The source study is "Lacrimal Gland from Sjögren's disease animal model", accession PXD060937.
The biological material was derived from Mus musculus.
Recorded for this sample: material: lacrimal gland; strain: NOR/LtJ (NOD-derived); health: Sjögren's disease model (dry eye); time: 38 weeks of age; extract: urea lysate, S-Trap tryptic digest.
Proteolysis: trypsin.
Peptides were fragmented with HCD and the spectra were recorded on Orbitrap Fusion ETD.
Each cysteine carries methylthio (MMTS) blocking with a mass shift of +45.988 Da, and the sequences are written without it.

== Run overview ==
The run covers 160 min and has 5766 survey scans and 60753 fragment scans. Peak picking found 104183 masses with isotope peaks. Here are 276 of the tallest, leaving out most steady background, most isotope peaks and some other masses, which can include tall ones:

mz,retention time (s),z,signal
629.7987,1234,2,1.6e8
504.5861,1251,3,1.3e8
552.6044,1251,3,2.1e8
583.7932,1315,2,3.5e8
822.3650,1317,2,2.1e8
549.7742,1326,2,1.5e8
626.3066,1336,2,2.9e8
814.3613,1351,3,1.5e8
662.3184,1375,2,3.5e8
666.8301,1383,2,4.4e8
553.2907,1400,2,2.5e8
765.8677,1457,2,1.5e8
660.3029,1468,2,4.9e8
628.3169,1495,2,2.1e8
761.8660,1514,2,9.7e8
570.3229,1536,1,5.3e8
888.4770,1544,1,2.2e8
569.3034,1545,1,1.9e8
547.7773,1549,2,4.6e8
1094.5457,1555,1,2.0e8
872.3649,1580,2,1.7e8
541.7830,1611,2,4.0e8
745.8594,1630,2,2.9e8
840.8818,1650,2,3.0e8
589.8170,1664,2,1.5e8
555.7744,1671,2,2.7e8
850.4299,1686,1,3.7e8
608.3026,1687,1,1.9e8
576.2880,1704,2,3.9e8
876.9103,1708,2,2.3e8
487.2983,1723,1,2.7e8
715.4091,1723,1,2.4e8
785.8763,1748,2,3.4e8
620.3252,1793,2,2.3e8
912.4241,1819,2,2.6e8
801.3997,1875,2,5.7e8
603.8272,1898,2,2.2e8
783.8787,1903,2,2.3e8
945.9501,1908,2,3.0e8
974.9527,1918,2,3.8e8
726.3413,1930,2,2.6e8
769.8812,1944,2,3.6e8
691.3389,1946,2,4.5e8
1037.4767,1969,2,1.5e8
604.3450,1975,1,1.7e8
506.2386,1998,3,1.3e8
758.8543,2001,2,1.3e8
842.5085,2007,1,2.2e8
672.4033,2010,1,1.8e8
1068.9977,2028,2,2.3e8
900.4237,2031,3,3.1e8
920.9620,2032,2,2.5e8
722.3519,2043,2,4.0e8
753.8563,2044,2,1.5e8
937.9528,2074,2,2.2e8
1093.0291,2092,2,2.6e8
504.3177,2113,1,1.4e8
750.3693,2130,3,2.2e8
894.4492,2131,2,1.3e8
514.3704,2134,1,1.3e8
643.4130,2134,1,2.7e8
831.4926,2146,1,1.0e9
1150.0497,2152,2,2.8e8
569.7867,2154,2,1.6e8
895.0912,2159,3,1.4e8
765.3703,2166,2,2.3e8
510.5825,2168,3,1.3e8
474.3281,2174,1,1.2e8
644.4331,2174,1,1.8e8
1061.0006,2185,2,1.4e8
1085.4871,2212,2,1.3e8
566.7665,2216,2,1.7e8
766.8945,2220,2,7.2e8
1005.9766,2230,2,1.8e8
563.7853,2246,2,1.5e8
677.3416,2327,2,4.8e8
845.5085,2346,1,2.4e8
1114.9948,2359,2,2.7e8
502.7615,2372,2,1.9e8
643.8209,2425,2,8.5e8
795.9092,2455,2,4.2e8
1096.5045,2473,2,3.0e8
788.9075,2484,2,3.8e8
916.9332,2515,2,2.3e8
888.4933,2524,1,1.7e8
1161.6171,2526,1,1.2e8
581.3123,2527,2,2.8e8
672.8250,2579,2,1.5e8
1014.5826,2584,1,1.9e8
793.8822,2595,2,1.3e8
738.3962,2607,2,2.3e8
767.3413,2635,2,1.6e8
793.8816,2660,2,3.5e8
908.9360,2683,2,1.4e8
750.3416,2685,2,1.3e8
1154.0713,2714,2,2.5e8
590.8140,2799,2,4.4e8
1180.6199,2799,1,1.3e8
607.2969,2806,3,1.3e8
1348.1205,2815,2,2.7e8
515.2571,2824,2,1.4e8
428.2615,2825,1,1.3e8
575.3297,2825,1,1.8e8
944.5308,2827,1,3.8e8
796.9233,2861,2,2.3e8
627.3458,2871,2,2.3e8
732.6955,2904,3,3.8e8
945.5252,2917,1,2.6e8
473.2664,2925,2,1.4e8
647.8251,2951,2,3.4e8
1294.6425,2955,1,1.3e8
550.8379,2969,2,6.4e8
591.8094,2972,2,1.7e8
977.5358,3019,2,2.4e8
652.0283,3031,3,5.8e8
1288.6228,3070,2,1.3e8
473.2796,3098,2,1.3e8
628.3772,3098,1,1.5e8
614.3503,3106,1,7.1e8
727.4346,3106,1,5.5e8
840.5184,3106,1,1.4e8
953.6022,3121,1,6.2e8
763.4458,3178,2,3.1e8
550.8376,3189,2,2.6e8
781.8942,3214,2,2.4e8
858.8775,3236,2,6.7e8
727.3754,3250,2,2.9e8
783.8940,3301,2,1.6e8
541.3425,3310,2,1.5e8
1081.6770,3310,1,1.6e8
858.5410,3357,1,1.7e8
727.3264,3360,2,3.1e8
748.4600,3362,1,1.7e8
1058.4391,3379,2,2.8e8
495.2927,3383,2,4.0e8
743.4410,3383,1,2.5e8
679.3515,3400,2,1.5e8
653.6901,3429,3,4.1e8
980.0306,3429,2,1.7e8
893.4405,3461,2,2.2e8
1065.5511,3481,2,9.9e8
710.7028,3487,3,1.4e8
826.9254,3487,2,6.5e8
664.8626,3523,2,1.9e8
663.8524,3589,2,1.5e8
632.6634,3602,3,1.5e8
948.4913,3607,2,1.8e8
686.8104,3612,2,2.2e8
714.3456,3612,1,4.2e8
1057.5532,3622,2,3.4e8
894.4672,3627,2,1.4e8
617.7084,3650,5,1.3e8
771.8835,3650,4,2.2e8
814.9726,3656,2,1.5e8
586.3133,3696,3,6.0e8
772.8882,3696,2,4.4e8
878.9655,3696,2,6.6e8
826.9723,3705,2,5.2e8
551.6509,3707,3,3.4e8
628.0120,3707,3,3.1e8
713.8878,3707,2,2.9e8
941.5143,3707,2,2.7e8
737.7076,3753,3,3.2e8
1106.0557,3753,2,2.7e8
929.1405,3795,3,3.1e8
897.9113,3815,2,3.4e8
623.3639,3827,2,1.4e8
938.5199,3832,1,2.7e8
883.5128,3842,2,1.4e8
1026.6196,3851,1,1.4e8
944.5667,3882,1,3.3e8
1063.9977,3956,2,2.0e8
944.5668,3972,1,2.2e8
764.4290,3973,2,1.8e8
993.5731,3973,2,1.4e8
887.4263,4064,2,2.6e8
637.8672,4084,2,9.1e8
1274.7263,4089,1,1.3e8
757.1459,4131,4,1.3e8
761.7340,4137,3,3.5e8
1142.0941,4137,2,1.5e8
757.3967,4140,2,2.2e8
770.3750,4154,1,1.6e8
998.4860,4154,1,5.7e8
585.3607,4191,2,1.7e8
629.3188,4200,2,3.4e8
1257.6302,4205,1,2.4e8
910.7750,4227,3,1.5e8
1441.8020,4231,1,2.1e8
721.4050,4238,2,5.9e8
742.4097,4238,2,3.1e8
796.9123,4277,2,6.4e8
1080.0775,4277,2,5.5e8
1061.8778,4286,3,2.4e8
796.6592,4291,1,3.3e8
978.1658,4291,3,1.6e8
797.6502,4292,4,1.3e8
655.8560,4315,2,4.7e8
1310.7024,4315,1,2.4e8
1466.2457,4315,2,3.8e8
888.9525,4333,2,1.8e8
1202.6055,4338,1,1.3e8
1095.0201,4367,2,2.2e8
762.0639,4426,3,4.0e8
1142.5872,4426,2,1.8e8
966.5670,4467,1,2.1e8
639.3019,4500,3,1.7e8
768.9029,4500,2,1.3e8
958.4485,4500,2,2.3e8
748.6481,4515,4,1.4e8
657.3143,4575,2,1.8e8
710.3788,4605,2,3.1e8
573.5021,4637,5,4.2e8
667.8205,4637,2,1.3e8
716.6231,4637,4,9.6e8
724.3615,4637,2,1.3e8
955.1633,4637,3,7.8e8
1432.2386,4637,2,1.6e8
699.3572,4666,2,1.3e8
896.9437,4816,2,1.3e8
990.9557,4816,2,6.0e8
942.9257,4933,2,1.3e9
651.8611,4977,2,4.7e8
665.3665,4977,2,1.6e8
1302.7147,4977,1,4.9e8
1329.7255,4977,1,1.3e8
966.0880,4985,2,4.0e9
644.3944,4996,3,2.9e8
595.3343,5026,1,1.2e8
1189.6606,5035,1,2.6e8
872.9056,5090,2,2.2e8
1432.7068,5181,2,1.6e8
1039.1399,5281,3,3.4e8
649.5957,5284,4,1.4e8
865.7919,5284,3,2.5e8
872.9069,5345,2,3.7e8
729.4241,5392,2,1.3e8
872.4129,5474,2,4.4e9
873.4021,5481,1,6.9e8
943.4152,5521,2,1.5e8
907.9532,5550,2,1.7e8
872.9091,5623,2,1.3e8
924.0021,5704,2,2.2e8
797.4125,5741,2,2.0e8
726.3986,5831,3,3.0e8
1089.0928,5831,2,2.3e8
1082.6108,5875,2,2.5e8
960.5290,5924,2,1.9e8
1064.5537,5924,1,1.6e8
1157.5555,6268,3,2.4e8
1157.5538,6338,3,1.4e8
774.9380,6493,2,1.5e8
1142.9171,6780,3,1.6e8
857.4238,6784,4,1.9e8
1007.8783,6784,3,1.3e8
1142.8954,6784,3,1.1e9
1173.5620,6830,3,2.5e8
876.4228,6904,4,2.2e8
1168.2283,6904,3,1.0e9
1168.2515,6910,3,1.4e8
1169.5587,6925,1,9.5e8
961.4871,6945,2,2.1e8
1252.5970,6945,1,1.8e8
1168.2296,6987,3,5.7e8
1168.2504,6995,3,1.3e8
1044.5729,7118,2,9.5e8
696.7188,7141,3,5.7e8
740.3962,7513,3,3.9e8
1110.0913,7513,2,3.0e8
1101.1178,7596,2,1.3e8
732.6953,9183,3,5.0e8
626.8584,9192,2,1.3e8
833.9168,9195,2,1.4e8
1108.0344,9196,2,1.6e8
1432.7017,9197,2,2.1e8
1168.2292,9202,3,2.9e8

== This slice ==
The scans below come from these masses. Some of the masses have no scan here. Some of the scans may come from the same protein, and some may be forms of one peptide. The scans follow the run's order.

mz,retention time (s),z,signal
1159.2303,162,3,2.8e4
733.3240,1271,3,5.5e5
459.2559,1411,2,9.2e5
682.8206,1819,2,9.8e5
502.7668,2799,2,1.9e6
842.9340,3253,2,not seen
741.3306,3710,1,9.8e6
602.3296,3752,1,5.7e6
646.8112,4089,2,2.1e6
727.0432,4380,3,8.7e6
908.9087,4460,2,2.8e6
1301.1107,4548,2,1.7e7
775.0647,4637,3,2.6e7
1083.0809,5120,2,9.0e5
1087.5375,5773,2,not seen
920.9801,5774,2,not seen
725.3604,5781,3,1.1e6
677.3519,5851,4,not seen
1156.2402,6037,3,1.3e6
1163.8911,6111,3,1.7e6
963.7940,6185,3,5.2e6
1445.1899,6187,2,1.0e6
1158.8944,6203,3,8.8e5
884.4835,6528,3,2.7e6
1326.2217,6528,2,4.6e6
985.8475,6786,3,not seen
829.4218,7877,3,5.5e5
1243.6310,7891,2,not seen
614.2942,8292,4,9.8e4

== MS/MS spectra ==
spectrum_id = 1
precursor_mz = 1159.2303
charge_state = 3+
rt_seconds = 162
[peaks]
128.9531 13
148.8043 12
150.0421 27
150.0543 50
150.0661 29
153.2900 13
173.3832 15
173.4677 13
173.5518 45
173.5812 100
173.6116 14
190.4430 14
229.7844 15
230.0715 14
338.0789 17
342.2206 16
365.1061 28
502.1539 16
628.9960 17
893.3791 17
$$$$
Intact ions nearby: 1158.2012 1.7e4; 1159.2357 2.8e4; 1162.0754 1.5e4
Fragment matches: nothing assigned
Call: not identified

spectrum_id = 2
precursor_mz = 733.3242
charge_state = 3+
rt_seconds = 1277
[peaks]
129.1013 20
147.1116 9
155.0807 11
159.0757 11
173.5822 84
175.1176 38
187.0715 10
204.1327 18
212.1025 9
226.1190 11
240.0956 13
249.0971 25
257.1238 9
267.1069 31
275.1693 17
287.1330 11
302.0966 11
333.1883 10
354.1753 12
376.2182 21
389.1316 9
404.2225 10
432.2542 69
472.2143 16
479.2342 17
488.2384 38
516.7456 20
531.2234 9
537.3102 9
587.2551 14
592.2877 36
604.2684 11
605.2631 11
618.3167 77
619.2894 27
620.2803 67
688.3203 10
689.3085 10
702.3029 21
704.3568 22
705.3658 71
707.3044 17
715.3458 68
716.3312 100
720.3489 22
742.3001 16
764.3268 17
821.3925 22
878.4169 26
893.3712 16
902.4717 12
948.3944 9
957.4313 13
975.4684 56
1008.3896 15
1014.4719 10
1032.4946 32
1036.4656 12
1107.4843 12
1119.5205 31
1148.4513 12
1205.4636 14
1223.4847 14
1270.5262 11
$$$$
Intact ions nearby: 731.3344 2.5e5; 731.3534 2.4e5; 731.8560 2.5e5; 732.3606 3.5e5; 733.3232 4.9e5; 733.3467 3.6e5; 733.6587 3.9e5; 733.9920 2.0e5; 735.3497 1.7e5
Fragment matches:
147.1116 → y1 +K
204.1327 → y2 +G
275.1693 → y3 +A
376.2182 → y4 +T
592.2877 → y6 +SE
720.3489 → y7 +Q
821.3925 → y8 +T
878.4169 → y9 +G
975.4684 → y10 +P
488.2384 → y10^2
1032.4946 → y11 +G
516.7456 → y11^2
1119.5205 → y12 +S
267.1069 → b2 +EH
620.2803 → b7
707.3044 → b8 +S
764.3268 → b9 +G
893.3712 → b10 +E
1008.3896 → b11 +D
1223.4847 → b14 +ASG
129.1013 → y1-H2O
479.2342 → y10-H2O^2
1014.4719 → y11-H2O
957.4313 → y22-H2O^2
249.0971 → b2-H2O
531.2234 → b6-H2O
1148.4513 → b13-H2O
1205.4636 → b14-H2O
155.0807 → int. GP
159.0757 → int. AS
187.0715 → int. GE
212.1025 → int. GPG
226.1190 → int. PAG
257.1238 → int. AGGA
287.1330 → int. GTQ
302.0966 → int. GED
354.1753 → int. PAGGA
Call: EHPAGGASGEDASGPGTQSETAGK
Conf.: secure, 99%
Protein: Nuclear mitotic apparatus protein 1 (Numa1, E9Q7G0)

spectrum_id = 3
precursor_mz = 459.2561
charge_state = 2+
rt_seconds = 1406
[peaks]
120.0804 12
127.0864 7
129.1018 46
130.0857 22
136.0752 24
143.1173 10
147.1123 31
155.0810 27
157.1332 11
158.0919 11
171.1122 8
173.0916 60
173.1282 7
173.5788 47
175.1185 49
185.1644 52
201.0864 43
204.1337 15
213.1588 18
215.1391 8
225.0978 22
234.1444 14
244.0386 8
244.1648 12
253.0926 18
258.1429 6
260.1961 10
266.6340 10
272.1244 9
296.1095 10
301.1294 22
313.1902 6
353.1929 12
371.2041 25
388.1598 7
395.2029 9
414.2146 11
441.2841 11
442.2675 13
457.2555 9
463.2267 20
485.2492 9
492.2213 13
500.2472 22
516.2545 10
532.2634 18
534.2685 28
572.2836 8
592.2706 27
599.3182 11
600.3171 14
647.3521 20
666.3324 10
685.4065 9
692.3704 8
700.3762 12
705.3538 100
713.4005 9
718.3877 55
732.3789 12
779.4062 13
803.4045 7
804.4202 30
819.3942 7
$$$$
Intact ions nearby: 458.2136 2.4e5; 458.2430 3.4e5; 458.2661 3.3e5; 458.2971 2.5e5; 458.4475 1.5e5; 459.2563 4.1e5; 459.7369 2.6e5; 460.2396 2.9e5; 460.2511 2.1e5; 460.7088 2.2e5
Fragment matches:
175.1185 → y1 +R
463.2267 → y4 +NSS
592.2706 → y5 +E
705.3538 → y6 +L
804.4202 → y7 +V
213.1588 → b2 +IV
158.0919 → y1-NH3
185.1644 → a2
Call: IVLENSSR
Conf.: probable, 90%
Protein: Engulfment and cell motility protein 1 (Elmo1, Q8BPU7) (or a close relative)

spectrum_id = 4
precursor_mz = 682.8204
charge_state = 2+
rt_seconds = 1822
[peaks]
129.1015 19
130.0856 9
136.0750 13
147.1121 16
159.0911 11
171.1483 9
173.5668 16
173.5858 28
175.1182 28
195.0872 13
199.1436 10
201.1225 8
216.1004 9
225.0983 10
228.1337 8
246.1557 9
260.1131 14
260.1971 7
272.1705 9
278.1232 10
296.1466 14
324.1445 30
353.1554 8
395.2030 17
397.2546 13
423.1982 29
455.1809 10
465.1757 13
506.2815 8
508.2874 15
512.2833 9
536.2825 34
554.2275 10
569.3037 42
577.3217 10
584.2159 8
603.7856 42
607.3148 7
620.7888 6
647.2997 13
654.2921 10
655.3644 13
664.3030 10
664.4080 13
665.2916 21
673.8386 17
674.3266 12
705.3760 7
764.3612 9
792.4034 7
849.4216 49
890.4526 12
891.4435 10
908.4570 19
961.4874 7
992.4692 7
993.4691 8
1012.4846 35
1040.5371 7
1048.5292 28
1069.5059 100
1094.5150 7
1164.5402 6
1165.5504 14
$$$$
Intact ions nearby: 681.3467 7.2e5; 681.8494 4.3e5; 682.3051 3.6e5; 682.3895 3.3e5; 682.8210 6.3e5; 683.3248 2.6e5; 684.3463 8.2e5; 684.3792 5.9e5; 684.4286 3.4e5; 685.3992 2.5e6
Fragment matches:
175.1182 → y1 +R
607.3148 → y5
792.4034 → y7 +GQ
849.4216 → y8 +G
1012.4846 → y9 +Y
1069.5059 → y10 +G
603.7856 → y11^2 +H
647.2997 → y12^2 +S
353.1554 → b4
278.1232 → b3-H2O
136.0750 → imm. Y
Call: ASHGYGGQFGVER
Conf.: secure, 99%
Protein: a variant or close relative of Hematopoietic lineage cell-specific protein (Hcls1, P49710)

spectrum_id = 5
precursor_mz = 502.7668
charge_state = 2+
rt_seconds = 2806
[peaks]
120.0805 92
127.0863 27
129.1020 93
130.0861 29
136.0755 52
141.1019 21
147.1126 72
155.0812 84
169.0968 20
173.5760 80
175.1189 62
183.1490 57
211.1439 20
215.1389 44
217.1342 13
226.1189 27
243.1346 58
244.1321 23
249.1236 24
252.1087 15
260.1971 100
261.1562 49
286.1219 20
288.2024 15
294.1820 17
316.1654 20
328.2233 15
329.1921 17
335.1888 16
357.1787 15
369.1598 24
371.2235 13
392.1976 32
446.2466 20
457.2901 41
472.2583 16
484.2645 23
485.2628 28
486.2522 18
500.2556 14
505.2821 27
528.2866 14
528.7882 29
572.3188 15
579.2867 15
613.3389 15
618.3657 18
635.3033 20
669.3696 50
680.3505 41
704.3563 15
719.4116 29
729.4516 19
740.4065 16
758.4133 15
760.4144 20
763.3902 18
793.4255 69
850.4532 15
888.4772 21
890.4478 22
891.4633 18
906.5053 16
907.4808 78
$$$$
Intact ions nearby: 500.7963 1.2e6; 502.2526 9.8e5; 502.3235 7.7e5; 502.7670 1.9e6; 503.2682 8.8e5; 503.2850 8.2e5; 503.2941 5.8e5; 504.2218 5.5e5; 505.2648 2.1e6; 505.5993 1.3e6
Fragment matches:
147.1126 → y1 +K
261.1562 → y2 +N
392.1976 → y3 +M
505.2821 → y4 +L
618.3657 → y5 +L
719.4116 → y6 +T
850.4532 → y7 +M
907.4808 → y8 +G
155.0812 → b2 +PG
286.1219 → b3 +M
500.2556 → b5 +TL
613.3389 → b6 +L
129.1020 → y1-H2O
130.0861 → y1-NH3
244.1321 → y2-NH3
890.4478 → y8-NH3
369.1598 → b4-H2O
127.0863 → a2
472.2583 → a5
328.2233 → int. TLL
Call: PGMTLLMNK
Conf.: secure, 99%
Protein: D-dopachrome decarboxylase (Ddt, O35215)

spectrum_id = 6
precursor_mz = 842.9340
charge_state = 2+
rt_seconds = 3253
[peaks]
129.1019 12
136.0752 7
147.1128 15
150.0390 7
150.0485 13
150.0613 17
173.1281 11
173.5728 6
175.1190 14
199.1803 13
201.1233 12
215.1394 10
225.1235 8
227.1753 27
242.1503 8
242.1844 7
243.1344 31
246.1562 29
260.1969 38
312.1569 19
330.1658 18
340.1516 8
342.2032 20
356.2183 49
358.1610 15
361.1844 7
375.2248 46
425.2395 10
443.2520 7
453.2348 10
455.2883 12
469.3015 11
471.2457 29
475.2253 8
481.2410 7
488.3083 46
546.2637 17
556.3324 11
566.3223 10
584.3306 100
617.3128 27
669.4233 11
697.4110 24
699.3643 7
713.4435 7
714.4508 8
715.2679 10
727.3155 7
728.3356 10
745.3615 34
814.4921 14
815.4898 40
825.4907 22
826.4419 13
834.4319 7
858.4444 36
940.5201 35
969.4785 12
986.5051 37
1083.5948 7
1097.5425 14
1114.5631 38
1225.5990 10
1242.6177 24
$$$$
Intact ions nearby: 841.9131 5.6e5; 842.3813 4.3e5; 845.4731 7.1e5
Fragment matches:
175.1190 → y1 +R
246.1562 → y2 +A
361.1844 → y3 +D
475.2253 → y4 +N
546.2637 → y5 +A
745.3615 → y7 +QA
858.4444 → y8 +L
986.5051 → y9 +Q
1114.5631 → y10 +Q
1242.6177 → y11 +Q
243.1344 → b2 +LE
330.1658 → b3 +S
443.2520 → b4 +L
699.3643 → b6 +QQ
940.5201 → b8 +QL
728.3356 → y7-NH3
969.4785 → y9-NH3
1097.5425 → y10-NH3
1225.5990 → y11-NH3
225.1235 → b2-H2O
312.1569 → b3-H2O
425.2395 → b4-H2O
215.1394 → a2
834.4319 → precursor-NH3^2
Call: LESLQQQLQAANDAR
Conf.: secure, 99%
Protein: Nuclear mitotic apparatus protein 1 (Numa1, E9Q7G0)

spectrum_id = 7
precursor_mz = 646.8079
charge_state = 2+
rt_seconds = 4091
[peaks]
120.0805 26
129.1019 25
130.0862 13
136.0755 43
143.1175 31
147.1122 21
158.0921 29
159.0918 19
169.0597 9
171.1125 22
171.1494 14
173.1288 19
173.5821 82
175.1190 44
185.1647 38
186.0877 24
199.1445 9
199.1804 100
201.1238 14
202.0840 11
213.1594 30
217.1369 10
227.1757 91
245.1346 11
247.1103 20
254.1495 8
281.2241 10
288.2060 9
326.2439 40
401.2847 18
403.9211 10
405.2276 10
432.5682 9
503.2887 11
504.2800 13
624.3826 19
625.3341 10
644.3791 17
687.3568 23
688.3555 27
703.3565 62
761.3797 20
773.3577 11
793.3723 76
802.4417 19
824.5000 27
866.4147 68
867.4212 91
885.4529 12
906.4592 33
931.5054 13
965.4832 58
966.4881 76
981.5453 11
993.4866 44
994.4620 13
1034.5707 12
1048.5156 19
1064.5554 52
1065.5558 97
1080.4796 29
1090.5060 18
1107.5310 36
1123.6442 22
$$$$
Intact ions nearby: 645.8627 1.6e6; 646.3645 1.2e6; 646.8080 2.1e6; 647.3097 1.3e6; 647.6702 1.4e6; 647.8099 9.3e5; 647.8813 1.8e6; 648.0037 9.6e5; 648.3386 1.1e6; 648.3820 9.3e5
Fragment matches:
175.1190 → y1 +R
288.2060 → y2 +I
401.2847 → y3 +L
644.3791 → y5 +QD
793.3723 → y6 +C
906.4592 → y7 +L
993.4866 → y8 +S
1107.5310 → y9 +N
186.0877 → b2 +NA
1090.5060 → y9-NH3
169.0597 → b2-NH3
158.0921 → a2
Call: NANSLCQDLIR
Conf.: secure, 99%
Protein: BC005685 protein (BC005685, Q99J11)

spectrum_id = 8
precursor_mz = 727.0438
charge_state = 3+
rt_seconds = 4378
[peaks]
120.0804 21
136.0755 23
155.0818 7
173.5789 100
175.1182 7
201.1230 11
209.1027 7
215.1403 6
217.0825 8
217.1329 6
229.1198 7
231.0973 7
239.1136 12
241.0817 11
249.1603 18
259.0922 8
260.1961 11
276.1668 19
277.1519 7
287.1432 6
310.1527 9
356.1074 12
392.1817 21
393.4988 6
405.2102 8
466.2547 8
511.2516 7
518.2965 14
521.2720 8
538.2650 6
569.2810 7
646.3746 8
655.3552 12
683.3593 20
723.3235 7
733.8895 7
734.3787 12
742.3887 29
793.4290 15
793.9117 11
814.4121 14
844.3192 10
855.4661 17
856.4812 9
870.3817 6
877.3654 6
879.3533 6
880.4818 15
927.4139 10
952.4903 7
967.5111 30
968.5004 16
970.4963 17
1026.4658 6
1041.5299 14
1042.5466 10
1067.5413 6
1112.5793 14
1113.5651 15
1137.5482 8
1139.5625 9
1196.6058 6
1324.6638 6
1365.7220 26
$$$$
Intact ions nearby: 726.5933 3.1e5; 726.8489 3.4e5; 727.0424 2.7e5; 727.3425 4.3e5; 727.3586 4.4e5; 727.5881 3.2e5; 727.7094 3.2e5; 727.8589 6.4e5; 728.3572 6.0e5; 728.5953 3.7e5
Fragment matches:
175.1182 → y1 +R
276.1668 → y2 +T
405.2102 → y3 +E
518.2965 → y4 +I
655.3552 → y5 +H
742.3887 → y6 +S
855.4661 → y7 +L
970.4963 → y8 +D
1041.5299 → y9 +A
521.2720 → y9^2
1112.5793 → y10 +A
1365.7220 → y13 +PGV
683.3593 → y13^2
733.8895 → y14^2 +T
277.1519 → b2 +LY
392.1817 → b3 +D
814.4121 → b7
968.5004 → b9 +PG
1067.5413 → b10 +V
1324.6638 → b13 +AAD
952.4903 → b18^2
793.9117 → y15-NH3^2
249.1603 → a2
155.0818 → int. PG
201.1230 → int. LS
209.1027 → int. AH
229.1198 → int. DI
231.0973 → int. ET
239.1136 → int. HT
310.1527 → int. AHT
511.2516 → int. PGVAAD
136.0755 → imm. Y
Call: LYDIAHTPGVAADLSHIETR
Conf.: secure, 99%
Protein: Malate dehydrogenase, mitochondrial (Mdh2, P08249)

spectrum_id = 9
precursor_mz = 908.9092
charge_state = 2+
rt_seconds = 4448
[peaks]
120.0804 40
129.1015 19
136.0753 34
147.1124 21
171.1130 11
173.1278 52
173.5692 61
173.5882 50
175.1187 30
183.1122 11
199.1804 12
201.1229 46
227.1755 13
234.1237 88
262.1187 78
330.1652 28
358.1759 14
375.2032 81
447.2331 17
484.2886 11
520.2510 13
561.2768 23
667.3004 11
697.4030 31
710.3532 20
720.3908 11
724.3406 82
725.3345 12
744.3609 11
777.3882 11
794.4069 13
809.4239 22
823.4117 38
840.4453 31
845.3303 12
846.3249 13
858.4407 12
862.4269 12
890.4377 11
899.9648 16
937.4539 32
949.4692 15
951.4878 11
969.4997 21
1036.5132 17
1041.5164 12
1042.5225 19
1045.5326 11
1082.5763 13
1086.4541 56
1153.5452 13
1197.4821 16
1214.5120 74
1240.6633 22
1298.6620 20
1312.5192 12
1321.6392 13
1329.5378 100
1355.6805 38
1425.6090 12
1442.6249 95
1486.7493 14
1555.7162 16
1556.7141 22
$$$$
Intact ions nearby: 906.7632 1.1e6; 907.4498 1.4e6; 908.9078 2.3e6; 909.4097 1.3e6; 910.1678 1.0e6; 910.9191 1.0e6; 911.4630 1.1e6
Fragment matches:
175.1187 → y1 +R
447.2331 → y4 +SGQ
561.2768 → y5 +N
724.3406 → y6 +Y
823.4117 → y7 +V
937.4539 → y8 +N
1086.4541 → y9 +C
1214.5120 → y10 +Q
1329.5378 → y11 +D
1442.6249 → y12 +L
1555.7162 → y13 +I
262.1187 → b2 +NF
375.2032 → b3 +I
1197.4821 → y10-NH3
1312.5192 → y11-NH3
1425.6090 → y12-NH3
358.1759 → b3-NH3
234.1237 → a2
199.1804 → int. IL-CO
227.1755 → int. IL
120.0804 → imm. F
136.0753 → imm. Y
1556.7141 → y13 13C
Call: NFILDQCNVYNSGQR
Conf.: secure, 99%
Protein: Heterogeneous nuclear ribonucleoprotein U-like protein 2 (Hnrnpul2, Q00PI9)

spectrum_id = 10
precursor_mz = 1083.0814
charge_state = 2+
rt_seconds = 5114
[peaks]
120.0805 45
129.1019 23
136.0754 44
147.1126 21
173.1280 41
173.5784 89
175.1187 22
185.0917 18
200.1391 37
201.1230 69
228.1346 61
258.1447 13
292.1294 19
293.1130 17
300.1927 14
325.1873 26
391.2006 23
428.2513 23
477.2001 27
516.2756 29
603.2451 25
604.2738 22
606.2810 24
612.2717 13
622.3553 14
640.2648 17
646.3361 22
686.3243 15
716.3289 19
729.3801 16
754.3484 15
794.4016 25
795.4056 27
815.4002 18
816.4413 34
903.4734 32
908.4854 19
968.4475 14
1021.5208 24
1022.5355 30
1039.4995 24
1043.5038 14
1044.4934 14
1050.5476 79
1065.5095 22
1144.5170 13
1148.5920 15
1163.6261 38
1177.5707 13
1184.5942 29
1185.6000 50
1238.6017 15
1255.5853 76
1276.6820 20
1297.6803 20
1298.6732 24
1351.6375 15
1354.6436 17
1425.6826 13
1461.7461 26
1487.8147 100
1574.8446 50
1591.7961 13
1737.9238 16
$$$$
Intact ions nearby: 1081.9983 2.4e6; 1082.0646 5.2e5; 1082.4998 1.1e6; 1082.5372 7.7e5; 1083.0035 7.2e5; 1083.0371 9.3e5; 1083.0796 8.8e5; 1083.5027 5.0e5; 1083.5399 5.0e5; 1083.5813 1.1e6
Fragment matches:
147.1126 → y1 +K
646.3361 → y5
816.4413 → y7 +GI
903.4734 → y8 +S
1050.5476 → y9 +F
1163.6261 → y10 +I
1487.8147 → y13 +PNL
1574.8446 → y14 +S
1737.9238 → y15 +Y
201.1230 → b2 +TV
300.1927 → b3 +V
428.2513 → b4 +Q
129.1019 → y1-H2O
258.1447 → y2-NH3
173.1280 → a2
292.1294 → int. FSG
325.1873 → int. PNL
391.2006 → int. VQY
120.0805 → imm. F
136.0754 → imm. Y
Call: TVVQYSPNLIFSGIEEIQK
Conf.: secure, 99%
Protein: Integrin alpha-1 (Itga1, Q3V3R4)

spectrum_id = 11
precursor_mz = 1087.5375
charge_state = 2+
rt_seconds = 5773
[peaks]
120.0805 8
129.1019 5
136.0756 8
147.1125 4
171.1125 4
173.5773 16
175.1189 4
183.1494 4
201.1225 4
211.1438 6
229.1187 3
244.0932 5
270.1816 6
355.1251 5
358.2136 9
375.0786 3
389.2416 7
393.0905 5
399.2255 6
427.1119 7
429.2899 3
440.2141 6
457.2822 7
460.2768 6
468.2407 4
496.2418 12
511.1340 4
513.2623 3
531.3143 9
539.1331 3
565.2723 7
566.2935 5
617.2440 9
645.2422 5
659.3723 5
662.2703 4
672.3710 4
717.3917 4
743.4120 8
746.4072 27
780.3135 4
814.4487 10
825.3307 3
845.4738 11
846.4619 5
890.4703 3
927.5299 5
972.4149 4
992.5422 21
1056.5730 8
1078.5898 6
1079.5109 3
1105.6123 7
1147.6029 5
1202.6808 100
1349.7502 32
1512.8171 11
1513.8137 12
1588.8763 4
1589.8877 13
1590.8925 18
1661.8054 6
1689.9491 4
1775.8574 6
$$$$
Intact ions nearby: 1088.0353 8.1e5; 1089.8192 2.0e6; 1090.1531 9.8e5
Fragment matches:
147.1125 → y1 +K
389.2416 → y3 +LE
460.2768 → y4 +A
531.3143 → y5 +A
659.3723 → y6 +Q
746.4072 → y7 +S
845.4738 → y8 +V
992.5422 → y9 +F
1105.6123 → y10 +I
1202.6808 → y11 +P
1349.7502 → y12 +F
1512.8171 → y13 +Y
1661.8054 → y14 +C
1775.8574 → y15 +N
171.1125 → b2 +LG
270.1816 → b3 +V
399.2255 → b4 +E
513.2623 → b5 +N
662.2703 → b6 +C
825.3307 → b7 +Y
129.1019 → y1-H2O
496.2418 → b5-NH3
645.2422 → b6-NH3
183.1494 → int. PI-CO
201.1225 → int. VE-CO
211.1438 → int. PI
229.1187 → int. VE
244.0932 → int. EN
358.2136 → int. FPI
375.0786 → int. ENC-H2O
393.0905 → int. ENC
427.1119 → int. NCY
457.2822 → int. PIFV
672.3710 → int. PIFVSQ
120.0805 → imm. F
136.0756 → imm. Y
1513.8137 → y13 13C
Call: LGVENCYFPIFVSQAALEK
Conf.: secure, 99%
Protein: Bifunctional glutamate/proline--tRNA ligase (Eprs1, Q8CGC7)

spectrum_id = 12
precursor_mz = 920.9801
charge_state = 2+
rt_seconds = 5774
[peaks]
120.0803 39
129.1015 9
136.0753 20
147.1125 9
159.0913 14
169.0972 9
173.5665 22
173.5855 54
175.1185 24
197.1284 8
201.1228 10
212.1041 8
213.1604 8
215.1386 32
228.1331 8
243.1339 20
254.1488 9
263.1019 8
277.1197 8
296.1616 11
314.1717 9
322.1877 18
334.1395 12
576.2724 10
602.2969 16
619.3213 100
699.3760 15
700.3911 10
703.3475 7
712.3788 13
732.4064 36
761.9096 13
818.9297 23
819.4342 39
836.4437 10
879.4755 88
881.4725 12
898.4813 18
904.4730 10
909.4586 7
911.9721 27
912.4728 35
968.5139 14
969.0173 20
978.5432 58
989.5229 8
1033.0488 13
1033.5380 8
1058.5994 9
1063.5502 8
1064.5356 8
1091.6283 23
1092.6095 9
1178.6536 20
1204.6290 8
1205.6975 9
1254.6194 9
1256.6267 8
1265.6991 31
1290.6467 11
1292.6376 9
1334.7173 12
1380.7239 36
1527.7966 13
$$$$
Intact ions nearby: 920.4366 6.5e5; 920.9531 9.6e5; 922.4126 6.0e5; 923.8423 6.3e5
Fragment matches:
175.1185 → y1 +R
322.1877 → y2 +F
619.3213 → y5 +PAE
732.4064 → y6 +I
879.4755 → y7 +F
978.5432 → y8 +V
1091.6283 → y9 +L
1178.6536 → y10 +S
1265.6991 → y11 +S
1380.7239 → y12 +D
1527.7966 → y13 +F
243.1339 → b2 +EI
314.1717 → b3 +A
576.2724 → b5 +FD
602.2969 → y5-NH3
296.1616 → b3-H2O
1204.6290 → b11-H2O
215.1386 → a2
911.9721 → precursor-H2O^2
912.4728 → precursor-NH3^2
169.0972 → int. PA
201.1228 → int. SL
213.1604 → int. LV
263.1019 → int. FD
277.1197 → int. EF
334.1395 → int. AFD
120.0803 → imm. F
Call: EIAFDSSLVFIPAEFR
Conf.: secure, 99%
Protein: Collagen alpha-3(VI) chain (Col6a3, E9PWQ3)

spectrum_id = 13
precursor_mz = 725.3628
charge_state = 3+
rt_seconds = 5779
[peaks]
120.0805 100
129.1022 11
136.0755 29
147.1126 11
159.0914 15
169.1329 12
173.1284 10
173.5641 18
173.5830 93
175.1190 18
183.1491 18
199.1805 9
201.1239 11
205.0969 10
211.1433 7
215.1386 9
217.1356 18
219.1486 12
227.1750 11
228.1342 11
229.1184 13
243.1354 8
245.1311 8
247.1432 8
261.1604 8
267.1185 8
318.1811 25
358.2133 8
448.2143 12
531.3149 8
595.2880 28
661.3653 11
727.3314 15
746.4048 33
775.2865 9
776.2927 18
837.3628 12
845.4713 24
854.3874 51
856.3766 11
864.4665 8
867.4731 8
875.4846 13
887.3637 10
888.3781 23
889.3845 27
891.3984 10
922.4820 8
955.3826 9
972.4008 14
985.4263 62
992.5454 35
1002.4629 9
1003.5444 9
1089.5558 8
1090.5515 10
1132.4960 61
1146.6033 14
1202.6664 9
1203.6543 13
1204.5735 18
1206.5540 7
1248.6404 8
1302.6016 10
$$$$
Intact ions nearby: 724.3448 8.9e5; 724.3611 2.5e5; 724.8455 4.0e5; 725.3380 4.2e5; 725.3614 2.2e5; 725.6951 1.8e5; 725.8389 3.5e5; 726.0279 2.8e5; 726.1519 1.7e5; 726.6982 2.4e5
Same neutral mass as scan 11, at another charge and at about the same time. Recurring here: that scan's y1, y5, y7, y8, y9 and y11.
Fragment matches:
147.1126 → y1 +K
531.3149 → y5
746.4048 → y7 +SQ
845.4713 → y8 +V
992.5454 → y9 +F
1202.6664 → y11 +PI
972.4008 → b8
129.1022 → y1-H2O
955.3826 → b8-NH3
358.2133 → int. FPI
120.0805 → imm. F
136.0755 → imm. Y
Call: LGVENCYFPIFVSQAALEK
Conf.: probable, 90%
Protein: Bifunctional glutamate/proline--tRNA ligase (Eprs1, Q8CGC7)

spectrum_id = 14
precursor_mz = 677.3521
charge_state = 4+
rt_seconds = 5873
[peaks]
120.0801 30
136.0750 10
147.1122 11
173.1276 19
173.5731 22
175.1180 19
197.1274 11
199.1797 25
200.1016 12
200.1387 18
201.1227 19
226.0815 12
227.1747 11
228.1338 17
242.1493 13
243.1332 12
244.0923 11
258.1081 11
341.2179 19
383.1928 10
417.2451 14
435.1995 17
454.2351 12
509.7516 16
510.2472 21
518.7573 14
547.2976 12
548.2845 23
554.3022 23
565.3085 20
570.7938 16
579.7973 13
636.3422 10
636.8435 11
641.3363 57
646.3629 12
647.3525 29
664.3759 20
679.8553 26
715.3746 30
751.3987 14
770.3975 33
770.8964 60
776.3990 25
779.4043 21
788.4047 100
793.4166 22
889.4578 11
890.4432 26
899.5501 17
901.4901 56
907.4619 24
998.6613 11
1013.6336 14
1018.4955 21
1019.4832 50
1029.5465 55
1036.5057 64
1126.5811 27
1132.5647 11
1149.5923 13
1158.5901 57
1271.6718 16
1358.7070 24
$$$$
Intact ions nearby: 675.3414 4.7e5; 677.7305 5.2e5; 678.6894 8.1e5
Fragment matches:
175.1180 → y1 +R
417.2451 → y3 +LE
554.3022 → y4 +H
641.3363 → y5 +S
788.4047 → y6 +F
901.4901 → y7 +I
1029.5465 → y8 +Q
1158.5901 → y9 +E
579.7973 → y9^2
1271.6718 → y10 +I
636.3422 → y10^2
1358.7070 → y11 +S
679.8553 → y11^2
715.3746 → y12^2 +A
779.4043 → y13^2 +Q
565.3085 → b5
664.3759 → b6 +V
793.4166 → b7 +E
907.4619 → b8 +N
454.2351 → b8^2
1036.5057 → b9 +E
518.7573 → b9^2
1149.5923 → b10 +I
770.3975 → y6-H2O
570.7938 → y9-H2O^2
770.8964 → y13-NH3^2
435.1995 → b4-NH3
547.2976 → b5-H2O
548.2845 → b5-NH3
646.3629 → b6-H2O
647.3525 → b6-NH3
776.3990 → b7-NH3
889.4578 → b8-H2O
890.4432 → b8-NH3
1018.4955 → b9-H2O
1019.4832 → b9-NH3
509.7516 → b9-H2O^2
510.2472 → b9-NH3^2
1132.5647 → b10-NH3
173.1276 → int. SI-CO
200.1016 → int. QA
201.1227 → int. SI
226.0815 → int. EN-H2O
242.1493 → int. IQ
243.1332 → int. EI
244.0923 → int. EN
258.1081 → int. EQ
120.0801 → imm. F
636.8435 → y10^2 13C
Call: QSVHLVENEIQASIEQIFSHLER
Conf.: secure, 99%
Protein: Golgi SNAP receptor complex member 2 (Gosr2, O35166)

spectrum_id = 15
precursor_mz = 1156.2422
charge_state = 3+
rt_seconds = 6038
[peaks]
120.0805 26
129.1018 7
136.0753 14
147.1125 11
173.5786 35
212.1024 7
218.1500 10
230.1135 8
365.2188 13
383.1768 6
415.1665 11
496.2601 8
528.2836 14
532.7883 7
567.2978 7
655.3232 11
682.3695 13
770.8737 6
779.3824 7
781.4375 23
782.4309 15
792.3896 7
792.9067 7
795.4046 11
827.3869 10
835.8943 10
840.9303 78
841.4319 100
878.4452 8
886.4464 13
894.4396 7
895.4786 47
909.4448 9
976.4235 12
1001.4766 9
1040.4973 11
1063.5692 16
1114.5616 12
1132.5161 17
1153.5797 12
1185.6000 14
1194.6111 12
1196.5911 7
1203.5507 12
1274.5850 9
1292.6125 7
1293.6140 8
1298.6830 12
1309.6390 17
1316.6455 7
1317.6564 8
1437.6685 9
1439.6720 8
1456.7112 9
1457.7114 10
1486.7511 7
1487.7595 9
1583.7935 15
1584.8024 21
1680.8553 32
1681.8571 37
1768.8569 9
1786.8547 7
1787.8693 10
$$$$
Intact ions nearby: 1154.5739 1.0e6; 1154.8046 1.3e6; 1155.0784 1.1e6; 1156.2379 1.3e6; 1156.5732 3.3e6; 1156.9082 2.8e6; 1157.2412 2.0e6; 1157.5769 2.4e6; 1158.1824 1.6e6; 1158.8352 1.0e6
Fragment matches:
147.1125 → y1 +K
218.1500 → y2 +A
365.2188 → y3 +F
528.2836 → y4 +Y
886.4464 → y7 +NML
1001.4766 → y8 +D
1114.5616 → y9 +L
1185.6000 → y10 +A
1298.6830 → y11 +L
1486.7511 → y13 +GM
1583.7935 → y14 +P
1680.8553 → y15 +P
840.9303 → y15^2
682.3695 → b6
781.4375 → b7 +V
895.4786 → b8 +N
1063.5692 → b10 +PA
1194.6111 → b11 +M
1309.6390 → b12 +D
655.3232 → b12^2
1456.7112 → b13 +F
779.3824 → b14^2 +T
1786.8547 → b16 +QT
129.1018 → y1-H2O
878.4452 → b8-NH3
1292.6125 → b12-NH3
1439.6720 → b13-NH3
770.8737 → b14-NH3^2
1768.8569 → b16-H2O
212.1024 → int. NP
230.1135 → int. TQ
383.1768 → int. PPGM
415.1665 → int. PAMD
496.2601 → int. PPGML
567.2978 → int. PPGMLA
120.0805 → imm. F
136.0753 → imm. Y
841.4319 → y15^2 13C
1293.6140 → b12-NH3 13C
1457.7114 → b13 13C
1487.7595 → y13 13C
1584.8024 → y14 13C
1681.8571 → y15 13C
1787.8693 → b16 13C
Call: LGFINHVNPAMDFTQTPPGMLALDNMLYFAK
Conf.: secure, 99%
Protein: Engulfment and cell motility protein 1 (Elmo1, Q8BPU7)

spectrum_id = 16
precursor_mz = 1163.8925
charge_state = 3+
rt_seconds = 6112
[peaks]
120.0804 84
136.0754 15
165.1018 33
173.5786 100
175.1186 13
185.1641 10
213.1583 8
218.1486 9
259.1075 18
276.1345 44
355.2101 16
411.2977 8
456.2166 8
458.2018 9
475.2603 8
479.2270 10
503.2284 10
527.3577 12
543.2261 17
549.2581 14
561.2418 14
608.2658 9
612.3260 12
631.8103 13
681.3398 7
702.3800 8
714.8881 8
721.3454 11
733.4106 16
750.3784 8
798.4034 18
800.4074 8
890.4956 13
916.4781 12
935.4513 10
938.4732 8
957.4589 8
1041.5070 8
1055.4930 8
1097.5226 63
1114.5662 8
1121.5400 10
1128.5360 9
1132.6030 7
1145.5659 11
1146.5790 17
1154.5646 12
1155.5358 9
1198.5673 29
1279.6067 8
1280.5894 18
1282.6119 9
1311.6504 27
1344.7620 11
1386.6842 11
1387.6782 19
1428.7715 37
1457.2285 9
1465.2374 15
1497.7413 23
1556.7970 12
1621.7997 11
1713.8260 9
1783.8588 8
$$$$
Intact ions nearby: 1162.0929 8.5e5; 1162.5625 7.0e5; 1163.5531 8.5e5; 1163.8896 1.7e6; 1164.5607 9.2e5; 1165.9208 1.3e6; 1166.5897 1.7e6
Fragment matches:
175.1186 → y1 +R
475.2603 → y4 +QTA
612.3260 → y5 +H
798.4034 → y6 +W
1097.5226 → y9 +PSD
549.2581 → y9^2
1198.5673 → y10 +T
1311.6504 → y11 +L
1497.7413 → y12 +W
1783.8588 → y15 +ASQ
1465.2374 → y25^2
561.2418 → b6
165.1018 → y3-H2O^2
1155.5358 → y20-NH3^2
543.2261 → b6-H2O
136.0754 → imm. Y
Call: TM[+15.9949]GPSAPYTLQVVDMVASQWLTPSDWHQTAR
Conf.: probable, 90%
Protein: BC005685 protein (BC005685, Q99J11)

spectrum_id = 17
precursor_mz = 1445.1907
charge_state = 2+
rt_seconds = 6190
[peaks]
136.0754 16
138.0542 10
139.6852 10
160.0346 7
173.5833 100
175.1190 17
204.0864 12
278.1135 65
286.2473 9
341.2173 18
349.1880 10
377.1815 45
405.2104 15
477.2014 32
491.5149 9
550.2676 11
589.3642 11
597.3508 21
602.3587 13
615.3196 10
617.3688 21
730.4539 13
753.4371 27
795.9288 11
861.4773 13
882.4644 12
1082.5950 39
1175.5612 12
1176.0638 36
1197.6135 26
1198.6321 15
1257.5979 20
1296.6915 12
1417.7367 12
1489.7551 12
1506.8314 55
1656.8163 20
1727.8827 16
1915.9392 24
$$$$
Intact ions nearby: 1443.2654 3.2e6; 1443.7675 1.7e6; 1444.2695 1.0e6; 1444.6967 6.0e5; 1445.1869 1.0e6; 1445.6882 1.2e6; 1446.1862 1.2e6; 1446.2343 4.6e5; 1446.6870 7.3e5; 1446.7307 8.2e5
Fragment matches:
175.1190 → y1 +R
597.3508 → y5
753.4371 → y7 +GV
1082.5950 → y10 +SIE
1197.6135 → y11 +D
1296.6915 → y12 +V
1506.8314 → y14 +PI
1175.5612 → y21^2
278.1135 → b2 +YN
377.1815 → b3 +V
349.1880 → a3
477.2014 → int. PTYD
136.0754 → imm. Y
Call: YNVYPTYDFACPIVDSIEGVTHALR
Conf.: probable, 90%
Protein: Bifunctional glutamate/proline--tRNA ligase (Eprs1, Q8CGC7)

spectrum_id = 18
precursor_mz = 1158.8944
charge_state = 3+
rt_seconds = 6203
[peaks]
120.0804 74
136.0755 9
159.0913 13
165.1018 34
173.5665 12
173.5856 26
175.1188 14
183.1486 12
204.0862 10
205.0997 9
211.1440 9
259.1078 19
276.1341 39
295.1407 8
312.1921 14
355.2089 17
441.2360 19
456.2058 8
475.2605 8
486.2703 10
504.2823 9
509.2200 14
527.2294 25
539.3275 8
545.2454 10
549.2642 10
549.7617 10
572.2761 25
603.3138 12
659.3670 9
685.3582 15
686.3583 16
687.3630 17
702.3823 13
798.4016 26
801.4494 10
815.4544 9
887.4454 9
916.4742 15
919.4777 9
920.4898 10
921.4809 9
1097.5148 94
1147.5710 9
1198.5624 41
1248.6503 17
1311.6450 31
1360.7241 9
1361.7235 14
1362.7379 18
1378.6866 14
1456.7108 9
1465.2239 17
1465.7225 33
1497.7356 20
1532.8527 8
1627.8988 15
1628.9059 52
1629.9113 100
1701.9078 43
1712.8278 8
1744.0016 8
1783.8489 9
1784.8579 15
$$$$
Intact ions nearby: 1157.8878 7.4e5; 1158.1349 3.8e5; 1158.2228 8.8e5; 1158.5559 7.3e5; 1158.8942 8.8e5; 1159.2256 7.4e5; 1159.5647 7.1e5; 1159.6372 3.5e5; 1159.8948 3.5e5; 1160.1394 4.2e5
Fragment matches:
175.1188 → y1 +R
475.2605 → y4 +QTA
798.4016 → y6 +WH
1097.5148 → y9 +PSD
549.2642 → y9^2
1198.5624 → y10 +T
1311.6450 → y11 +L
1497.7356 → y12 +W
1712.8278 → y14 +SQ
1783.8489 → y15 +A
1465.2239 → y25^2
545.2454 → b6
165.1018 → y3-H2O^2
1456.7108 → y25-NH3^2
527.2294 → b6-H2O
205.0997 → a2
312.1921 → int. LTP
603.3138 → int. PYTLQ
702.3823 → int. PYTLQV
136.0755 → imm. Y
159.0913 → imm. W
549.7617 → y9^2 13C
1465.7225 → y25^2 13C
1784.8579 → y15 13C
Call: TMGPSAPYTLQVVDMVASQWLTPSDWHQTAR picked at isotope +1
Conf.: probable, 90%
Protein: BC005685 protein (BC005685, Q99J11)

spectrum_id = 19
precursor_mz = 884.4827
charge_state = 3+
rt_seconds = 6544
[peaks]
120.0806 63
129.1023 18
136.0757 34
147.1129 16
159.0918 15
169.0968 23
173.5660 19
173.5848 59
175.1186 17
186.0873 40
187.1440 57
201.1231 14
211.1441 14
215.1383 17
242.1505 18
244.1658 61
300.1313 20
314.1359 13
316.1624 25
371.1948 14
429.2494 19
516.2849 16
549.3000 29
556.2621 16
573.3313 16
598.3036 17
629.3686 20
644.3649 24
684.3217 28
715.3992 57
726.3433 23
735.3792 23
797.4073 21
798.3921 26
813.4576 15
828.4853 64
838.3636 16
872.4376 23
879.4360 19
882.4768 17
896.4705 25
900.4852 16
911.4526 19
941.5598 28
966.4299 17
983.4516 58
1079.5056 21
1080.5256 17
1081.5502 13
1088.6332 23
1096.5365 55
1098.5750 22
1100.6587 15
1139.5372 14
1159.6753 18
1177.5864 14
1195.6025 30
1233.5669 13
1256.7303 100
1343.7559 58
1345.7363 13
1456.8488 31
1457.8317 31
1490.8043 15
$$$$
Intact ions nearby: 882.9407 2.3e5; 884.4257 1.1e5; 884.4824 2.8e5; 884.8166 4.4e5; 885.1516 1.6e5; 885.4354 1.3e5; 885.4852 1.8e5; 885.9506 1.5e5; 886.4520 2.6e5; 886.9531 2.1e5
Fragment matches:
147.1129 → y1 +K
244.1658 → y2 +P
573.3313 → y5 +ESL
644.3649 → y6 +A
715.3992 → y7 +A
828.4853 → y8 +L
941.5598 → y9 +I
1088.6332 → y10 +F
1159.6753 → y11 +A
1256.7303 → y12 +P
1343.7559 → y13 +S
1456.8488 → y14 +L
186.0873 → b2 +NA
300.1313 → b3 +N
726.3433 → b7
983.4516 → b9 +EQ
1096.5365 → b10 +I
1195.6025 → b11 +V
129.1023 → y1-H2O
838.3636 → b8-NH3
966.4299 → b9-NH3
1079.5056 → b10-NH3
1177.5864 → b11-H2O
169.0968 → int. PA
201.1231 → int. LS
211.1441 → int. LP
242.1505 → int. QI
314.1359 → int. PSE
371.1948 → int. LEQ
429.2494 → int. PAFI
556.2621 → int. PSELE
684.3217 → int. PSELEQ
120.0806 → imm. F
Call: NANPSELEQIVLSPAFILAAESLPK
Conf.: secure, 99%
Protein: Collagen alpha-3(VI) chain (Col6a3, E9PWQ3)

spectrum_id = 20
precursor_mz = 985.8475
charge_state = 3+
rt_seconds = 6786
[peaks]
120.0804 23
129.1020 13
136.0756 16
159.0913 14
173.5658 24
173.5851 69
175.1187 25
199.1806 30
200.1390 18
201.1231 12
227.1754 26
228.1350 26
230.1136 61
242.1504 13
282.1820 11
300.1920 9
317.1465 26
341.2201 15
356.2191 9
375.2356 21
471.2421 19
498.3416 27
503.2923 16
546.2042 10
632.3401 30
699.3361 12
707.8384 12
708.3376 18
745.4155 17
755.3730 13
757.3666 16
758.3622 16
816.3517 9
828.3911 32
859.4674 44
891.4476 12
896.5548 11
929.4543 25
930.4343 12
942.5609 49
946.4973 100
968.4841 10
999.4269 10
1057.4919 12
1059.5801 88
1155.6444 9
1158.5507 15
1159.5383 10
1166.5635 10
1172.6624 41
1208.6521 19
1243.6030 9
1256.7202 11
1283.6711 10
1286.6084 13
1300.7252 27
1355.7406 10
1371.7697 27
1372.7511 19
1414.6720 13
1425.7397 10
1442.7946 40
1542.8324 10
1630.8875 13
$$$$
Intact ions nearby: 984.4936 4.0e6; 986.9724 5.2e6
Fragment matches:
175.1187 → y1 +R
375.2356 → y3 +SL
503.2923 → y4 +Q
632.3401 → y5 +E
745.4155 → y6 +L
859.4674 → y7 +N
946.4973 → y8 +S
1059.5801 → y9 +L
1172.6624 → y10 +L
1300.7252 → y11 +Q
1371.7697 → y12 +A
1442.7946 → y13 +A
227.1754 → b2 +LL
356.2191 → b3 +E
471.2421 → b4 +D
699.3361 → b6 +PM
828.3911 → b7 +E
1057.4919 → b9 +TQ
1158.5507 → b10 +T
1286.6084 → b11 +Q
1414.6720 → b12 +Q
929.4543 → y8-NH3
1155.6444 → y10-NH3
1283.6711 → y11-NH3
199.1806 → a2
200.1390 → int. QV-CO
201.1231 → int. LS
228.1350 → int. QV
230.1136 → int. TQ
242.1504 → int. QL
Call: LLEDPMETQTQQVAAQLLSNLEQSLR
Conf.: probable, 90%
Protein: Adhesion G protein-coupled receptor E5 (Adgre5, Q9Z0M6)

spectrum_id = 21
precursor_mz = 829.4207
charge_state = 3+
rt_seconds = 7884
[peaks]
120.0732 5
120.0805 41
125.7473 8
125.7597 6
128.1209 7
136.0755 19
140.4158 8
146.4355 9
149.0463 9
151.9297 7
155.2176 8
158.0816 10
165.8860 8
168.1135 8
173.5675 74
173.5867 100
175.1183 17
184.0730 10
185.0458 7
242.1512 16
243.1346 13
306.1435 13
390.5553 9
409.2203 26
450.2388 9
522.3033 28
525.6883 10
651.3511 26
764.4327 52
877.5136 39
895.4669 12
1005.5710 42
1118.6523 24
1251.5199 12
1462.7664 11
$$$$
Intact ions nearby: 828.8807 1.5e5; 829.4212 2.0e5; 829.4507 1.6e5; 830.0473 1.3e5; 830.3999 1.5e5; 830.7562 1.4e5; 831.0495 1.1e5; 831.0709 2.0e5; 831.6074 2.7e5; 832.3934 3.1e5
Fragment matches:
175.1183 → y1 +R
409.2203 → y3 +YA
522.3033 → y4 +L
651.3511 → y5 +E
764.4327 → y6 +L
877.5136 → y7 +I
1005.5710 → y8 +Q
1118.6523 → y9 +L
306.1435 → b3 +SAF
1251.5199 → b12-H2O
242.1512 → int. LQ
243.1346 → int. LE
120.0805 → imm. F
136.0755 → imm. Y
Call: SAFATFEEAADEVLQILELYAR
Conf.: probable, 90%
Protein: Bifunctional glutamate/proline--tRNA ligase (Eprs1, Q8CGC7)

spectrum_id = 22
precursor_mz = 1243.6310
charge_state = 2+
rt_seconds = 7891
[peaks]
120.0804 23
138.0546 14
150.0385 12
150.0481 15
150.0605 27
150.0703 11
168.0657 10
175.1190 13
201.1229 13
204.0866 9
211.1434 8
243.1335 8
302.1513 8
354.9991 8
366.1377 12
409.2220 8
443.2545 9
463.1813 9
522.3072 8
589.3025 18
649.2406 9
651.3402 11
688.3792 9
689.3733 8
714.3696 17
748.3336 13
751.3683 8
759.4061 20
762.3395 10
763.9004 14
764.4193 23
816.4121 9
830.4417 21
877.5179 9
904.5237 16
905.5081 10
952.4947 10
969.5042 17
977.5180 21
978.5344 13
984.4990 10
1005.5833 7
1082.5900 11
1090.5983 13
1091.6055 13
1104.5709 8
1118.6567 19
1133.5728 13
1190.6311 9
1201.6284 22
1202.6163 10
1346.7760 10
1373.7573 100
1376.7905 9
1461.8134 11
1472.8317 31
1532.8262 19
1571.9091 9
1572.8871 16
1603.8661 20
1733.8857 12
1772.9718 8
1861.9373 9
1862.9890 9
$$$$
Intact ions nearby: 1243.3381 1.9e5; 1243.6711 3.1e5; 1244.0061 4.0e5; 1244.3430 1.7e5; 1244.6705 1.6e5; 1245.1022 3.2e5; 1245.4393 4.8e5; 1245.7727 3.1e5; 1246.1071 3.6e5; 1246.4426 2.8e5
The same neutral mass as scan 21, at another charge and at about the same time. Shared peaks include scan 21's y1, y3, y4, y5, y6, y7, y8 and y9.
Fragment matches:
175.1190 → y1 +R
409.2220 → y3 +YA
522.3072 → y4 +L
651.3402 → y5 +E
764.4193 → y6 +L
877.5179 → y7 +I
1005.5833 → y8 +Q
1118.6567 → y9 +L
1346.7760 → y11 +EV
1461.8134 → y12 +D
1532.8262 → y13 +A
1603.8661 → y14 +A
1861.9373 → y16 +EE
120.0804 → imm. F
Call: SAFATFEEAADEVLQILELYAR
Conf.: secure, 99%
Protein: Bifunctional glutamate/proline--tRNA ligase (Eprs1, Q8CGC7)

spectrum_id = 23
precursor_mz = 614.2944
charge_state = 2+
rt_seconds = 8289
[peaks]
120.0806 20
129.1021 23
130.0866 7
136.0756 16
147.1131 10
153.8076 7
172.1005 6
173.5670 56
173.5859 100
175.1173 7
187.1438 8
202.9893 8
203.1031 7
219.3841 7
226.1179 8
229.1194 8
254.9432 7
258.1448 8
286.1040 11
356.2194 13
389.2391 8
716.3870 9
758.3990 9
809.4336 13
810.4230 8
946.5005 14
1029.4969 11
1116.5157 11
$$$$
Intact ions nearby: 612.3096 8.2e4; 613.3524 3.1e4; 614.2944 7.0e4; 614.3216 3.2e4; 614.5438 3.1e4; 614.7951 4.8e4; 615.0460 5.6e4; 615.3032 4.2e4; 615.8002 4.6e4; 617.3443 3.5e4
Fragment matches: nothing assigned
Call: no reliable match

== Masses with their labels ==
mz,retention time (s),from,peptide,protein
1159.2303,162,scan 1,no label,-
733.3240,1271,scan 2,EHPAGGASGEDASGPGTQSETAGK,Numa1
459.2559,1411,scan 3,IVLENSSR,Elmo1 (or a close relative)
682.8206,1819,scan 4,ASHGYGGQFGVER,a variant or close relative of Hcls1
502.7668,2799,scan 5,PGMTLLMNK,Ddt
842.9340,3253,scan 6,LESLQQQLQAANDAR,Numa1
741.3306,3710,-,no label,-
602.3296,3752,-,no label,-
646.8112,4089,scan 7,NANSLCQDLIR,BC005685 protein (Q99J11)
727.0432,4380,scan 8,LYDIAHTPGVAADLSHIETR,Mdh2
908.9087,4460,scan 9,NFILDQCNVYNSGQR,Hnrnpul2
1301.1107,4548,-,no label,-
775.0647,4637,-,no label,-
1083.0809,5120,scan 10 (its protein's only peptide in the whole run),TVVQYSPNLIFSGIEEIQK,Itga1 (rests on one peptide)
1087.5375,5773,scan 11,LGVENCYFPIFVSQAALEK,Eprs1
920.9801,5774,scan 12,EIAFDSSLVFIPAEFR,Col6a3
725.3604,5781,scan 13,LGVENCYFPIFVSQAALEK,Eprs1
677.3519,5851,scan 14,QSVHLVENEIQASIEQIFSHLER,Gosr2
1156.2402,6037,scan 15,LGFINHVNPAMDFTQTPPGMLALDNMLYFAK,Elmo1
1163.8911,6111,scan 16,TM[+15.9949]GPSAPYTLQVVDMVASQWLTPSDWHQTAR,BC005685 protein (Q99J11)
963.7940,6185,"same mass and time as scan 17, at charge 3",YNVYPTYDFACPIVDSIEGVTHALR,Eprs1
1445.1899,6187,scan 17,YNVYPTYDFACPIVDSIEGVTHALR,Eprs1
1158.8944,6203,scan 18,TMGPSAPYTLQVVDMVASQWLTPSDWHQTAR picked at isotope +1,BC005685 protein (Q99J11)
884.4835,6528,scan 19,NANPSELEQIVLSPAFILAAESLPK,Col6a3
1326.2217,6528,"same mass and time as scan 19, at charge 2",NANPSELEQIVLSPAFILAAESLPK,Col6a3
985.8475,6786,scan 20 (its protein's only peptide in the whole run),LLEDPMETQTQQVAAQLLSNLEQSLR,Adgre5 (rests on one peptide)
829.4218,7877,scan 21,SAFATFEEAADEVLQILELYAR,Eprs1
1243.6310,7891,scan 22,SAFATFEEAADEVLQILELYAR,Eprs1
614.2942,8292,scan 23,no label,-

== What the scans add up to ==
- Scans 2 and 6: 2 peptides of Nuclear mitotic apparatus protein 1 (Numa1, E9Q7G0). These scans cover residues 611-625 and 1087-1110 of its 2094 residues.
- Scans 3 and 15: 2 peptides of Engulfment and cell motility protein 1 (Elmo1, Q8BPU7). These scans cover residues 359-389 and 398-405 of its 727 residues. 1 of the peptides could also come from a close relative.
- Scans 7, 16 and 18: 2 peptides of BC005685 protein (BC005685, Q99J11). These scans cover residues 115-145 and 271-281 of its 404 residues.
- Scans 11, 13, 17, 21 and 22: 3 peptides of Bifunctional glutamate/proline--tRNA ligase (Eprs1, Q8CGC7). These scans cover residues 371-395, 1071-1089 and 1174-1195 of its 1512 residues.
- Scans 12 and 19: 2 peptides of Collagen alpha-3(VI) chain (Col6a3, E9PWQ3). These scans cover residues 593-608 and 976-1000 of its 3284 residues.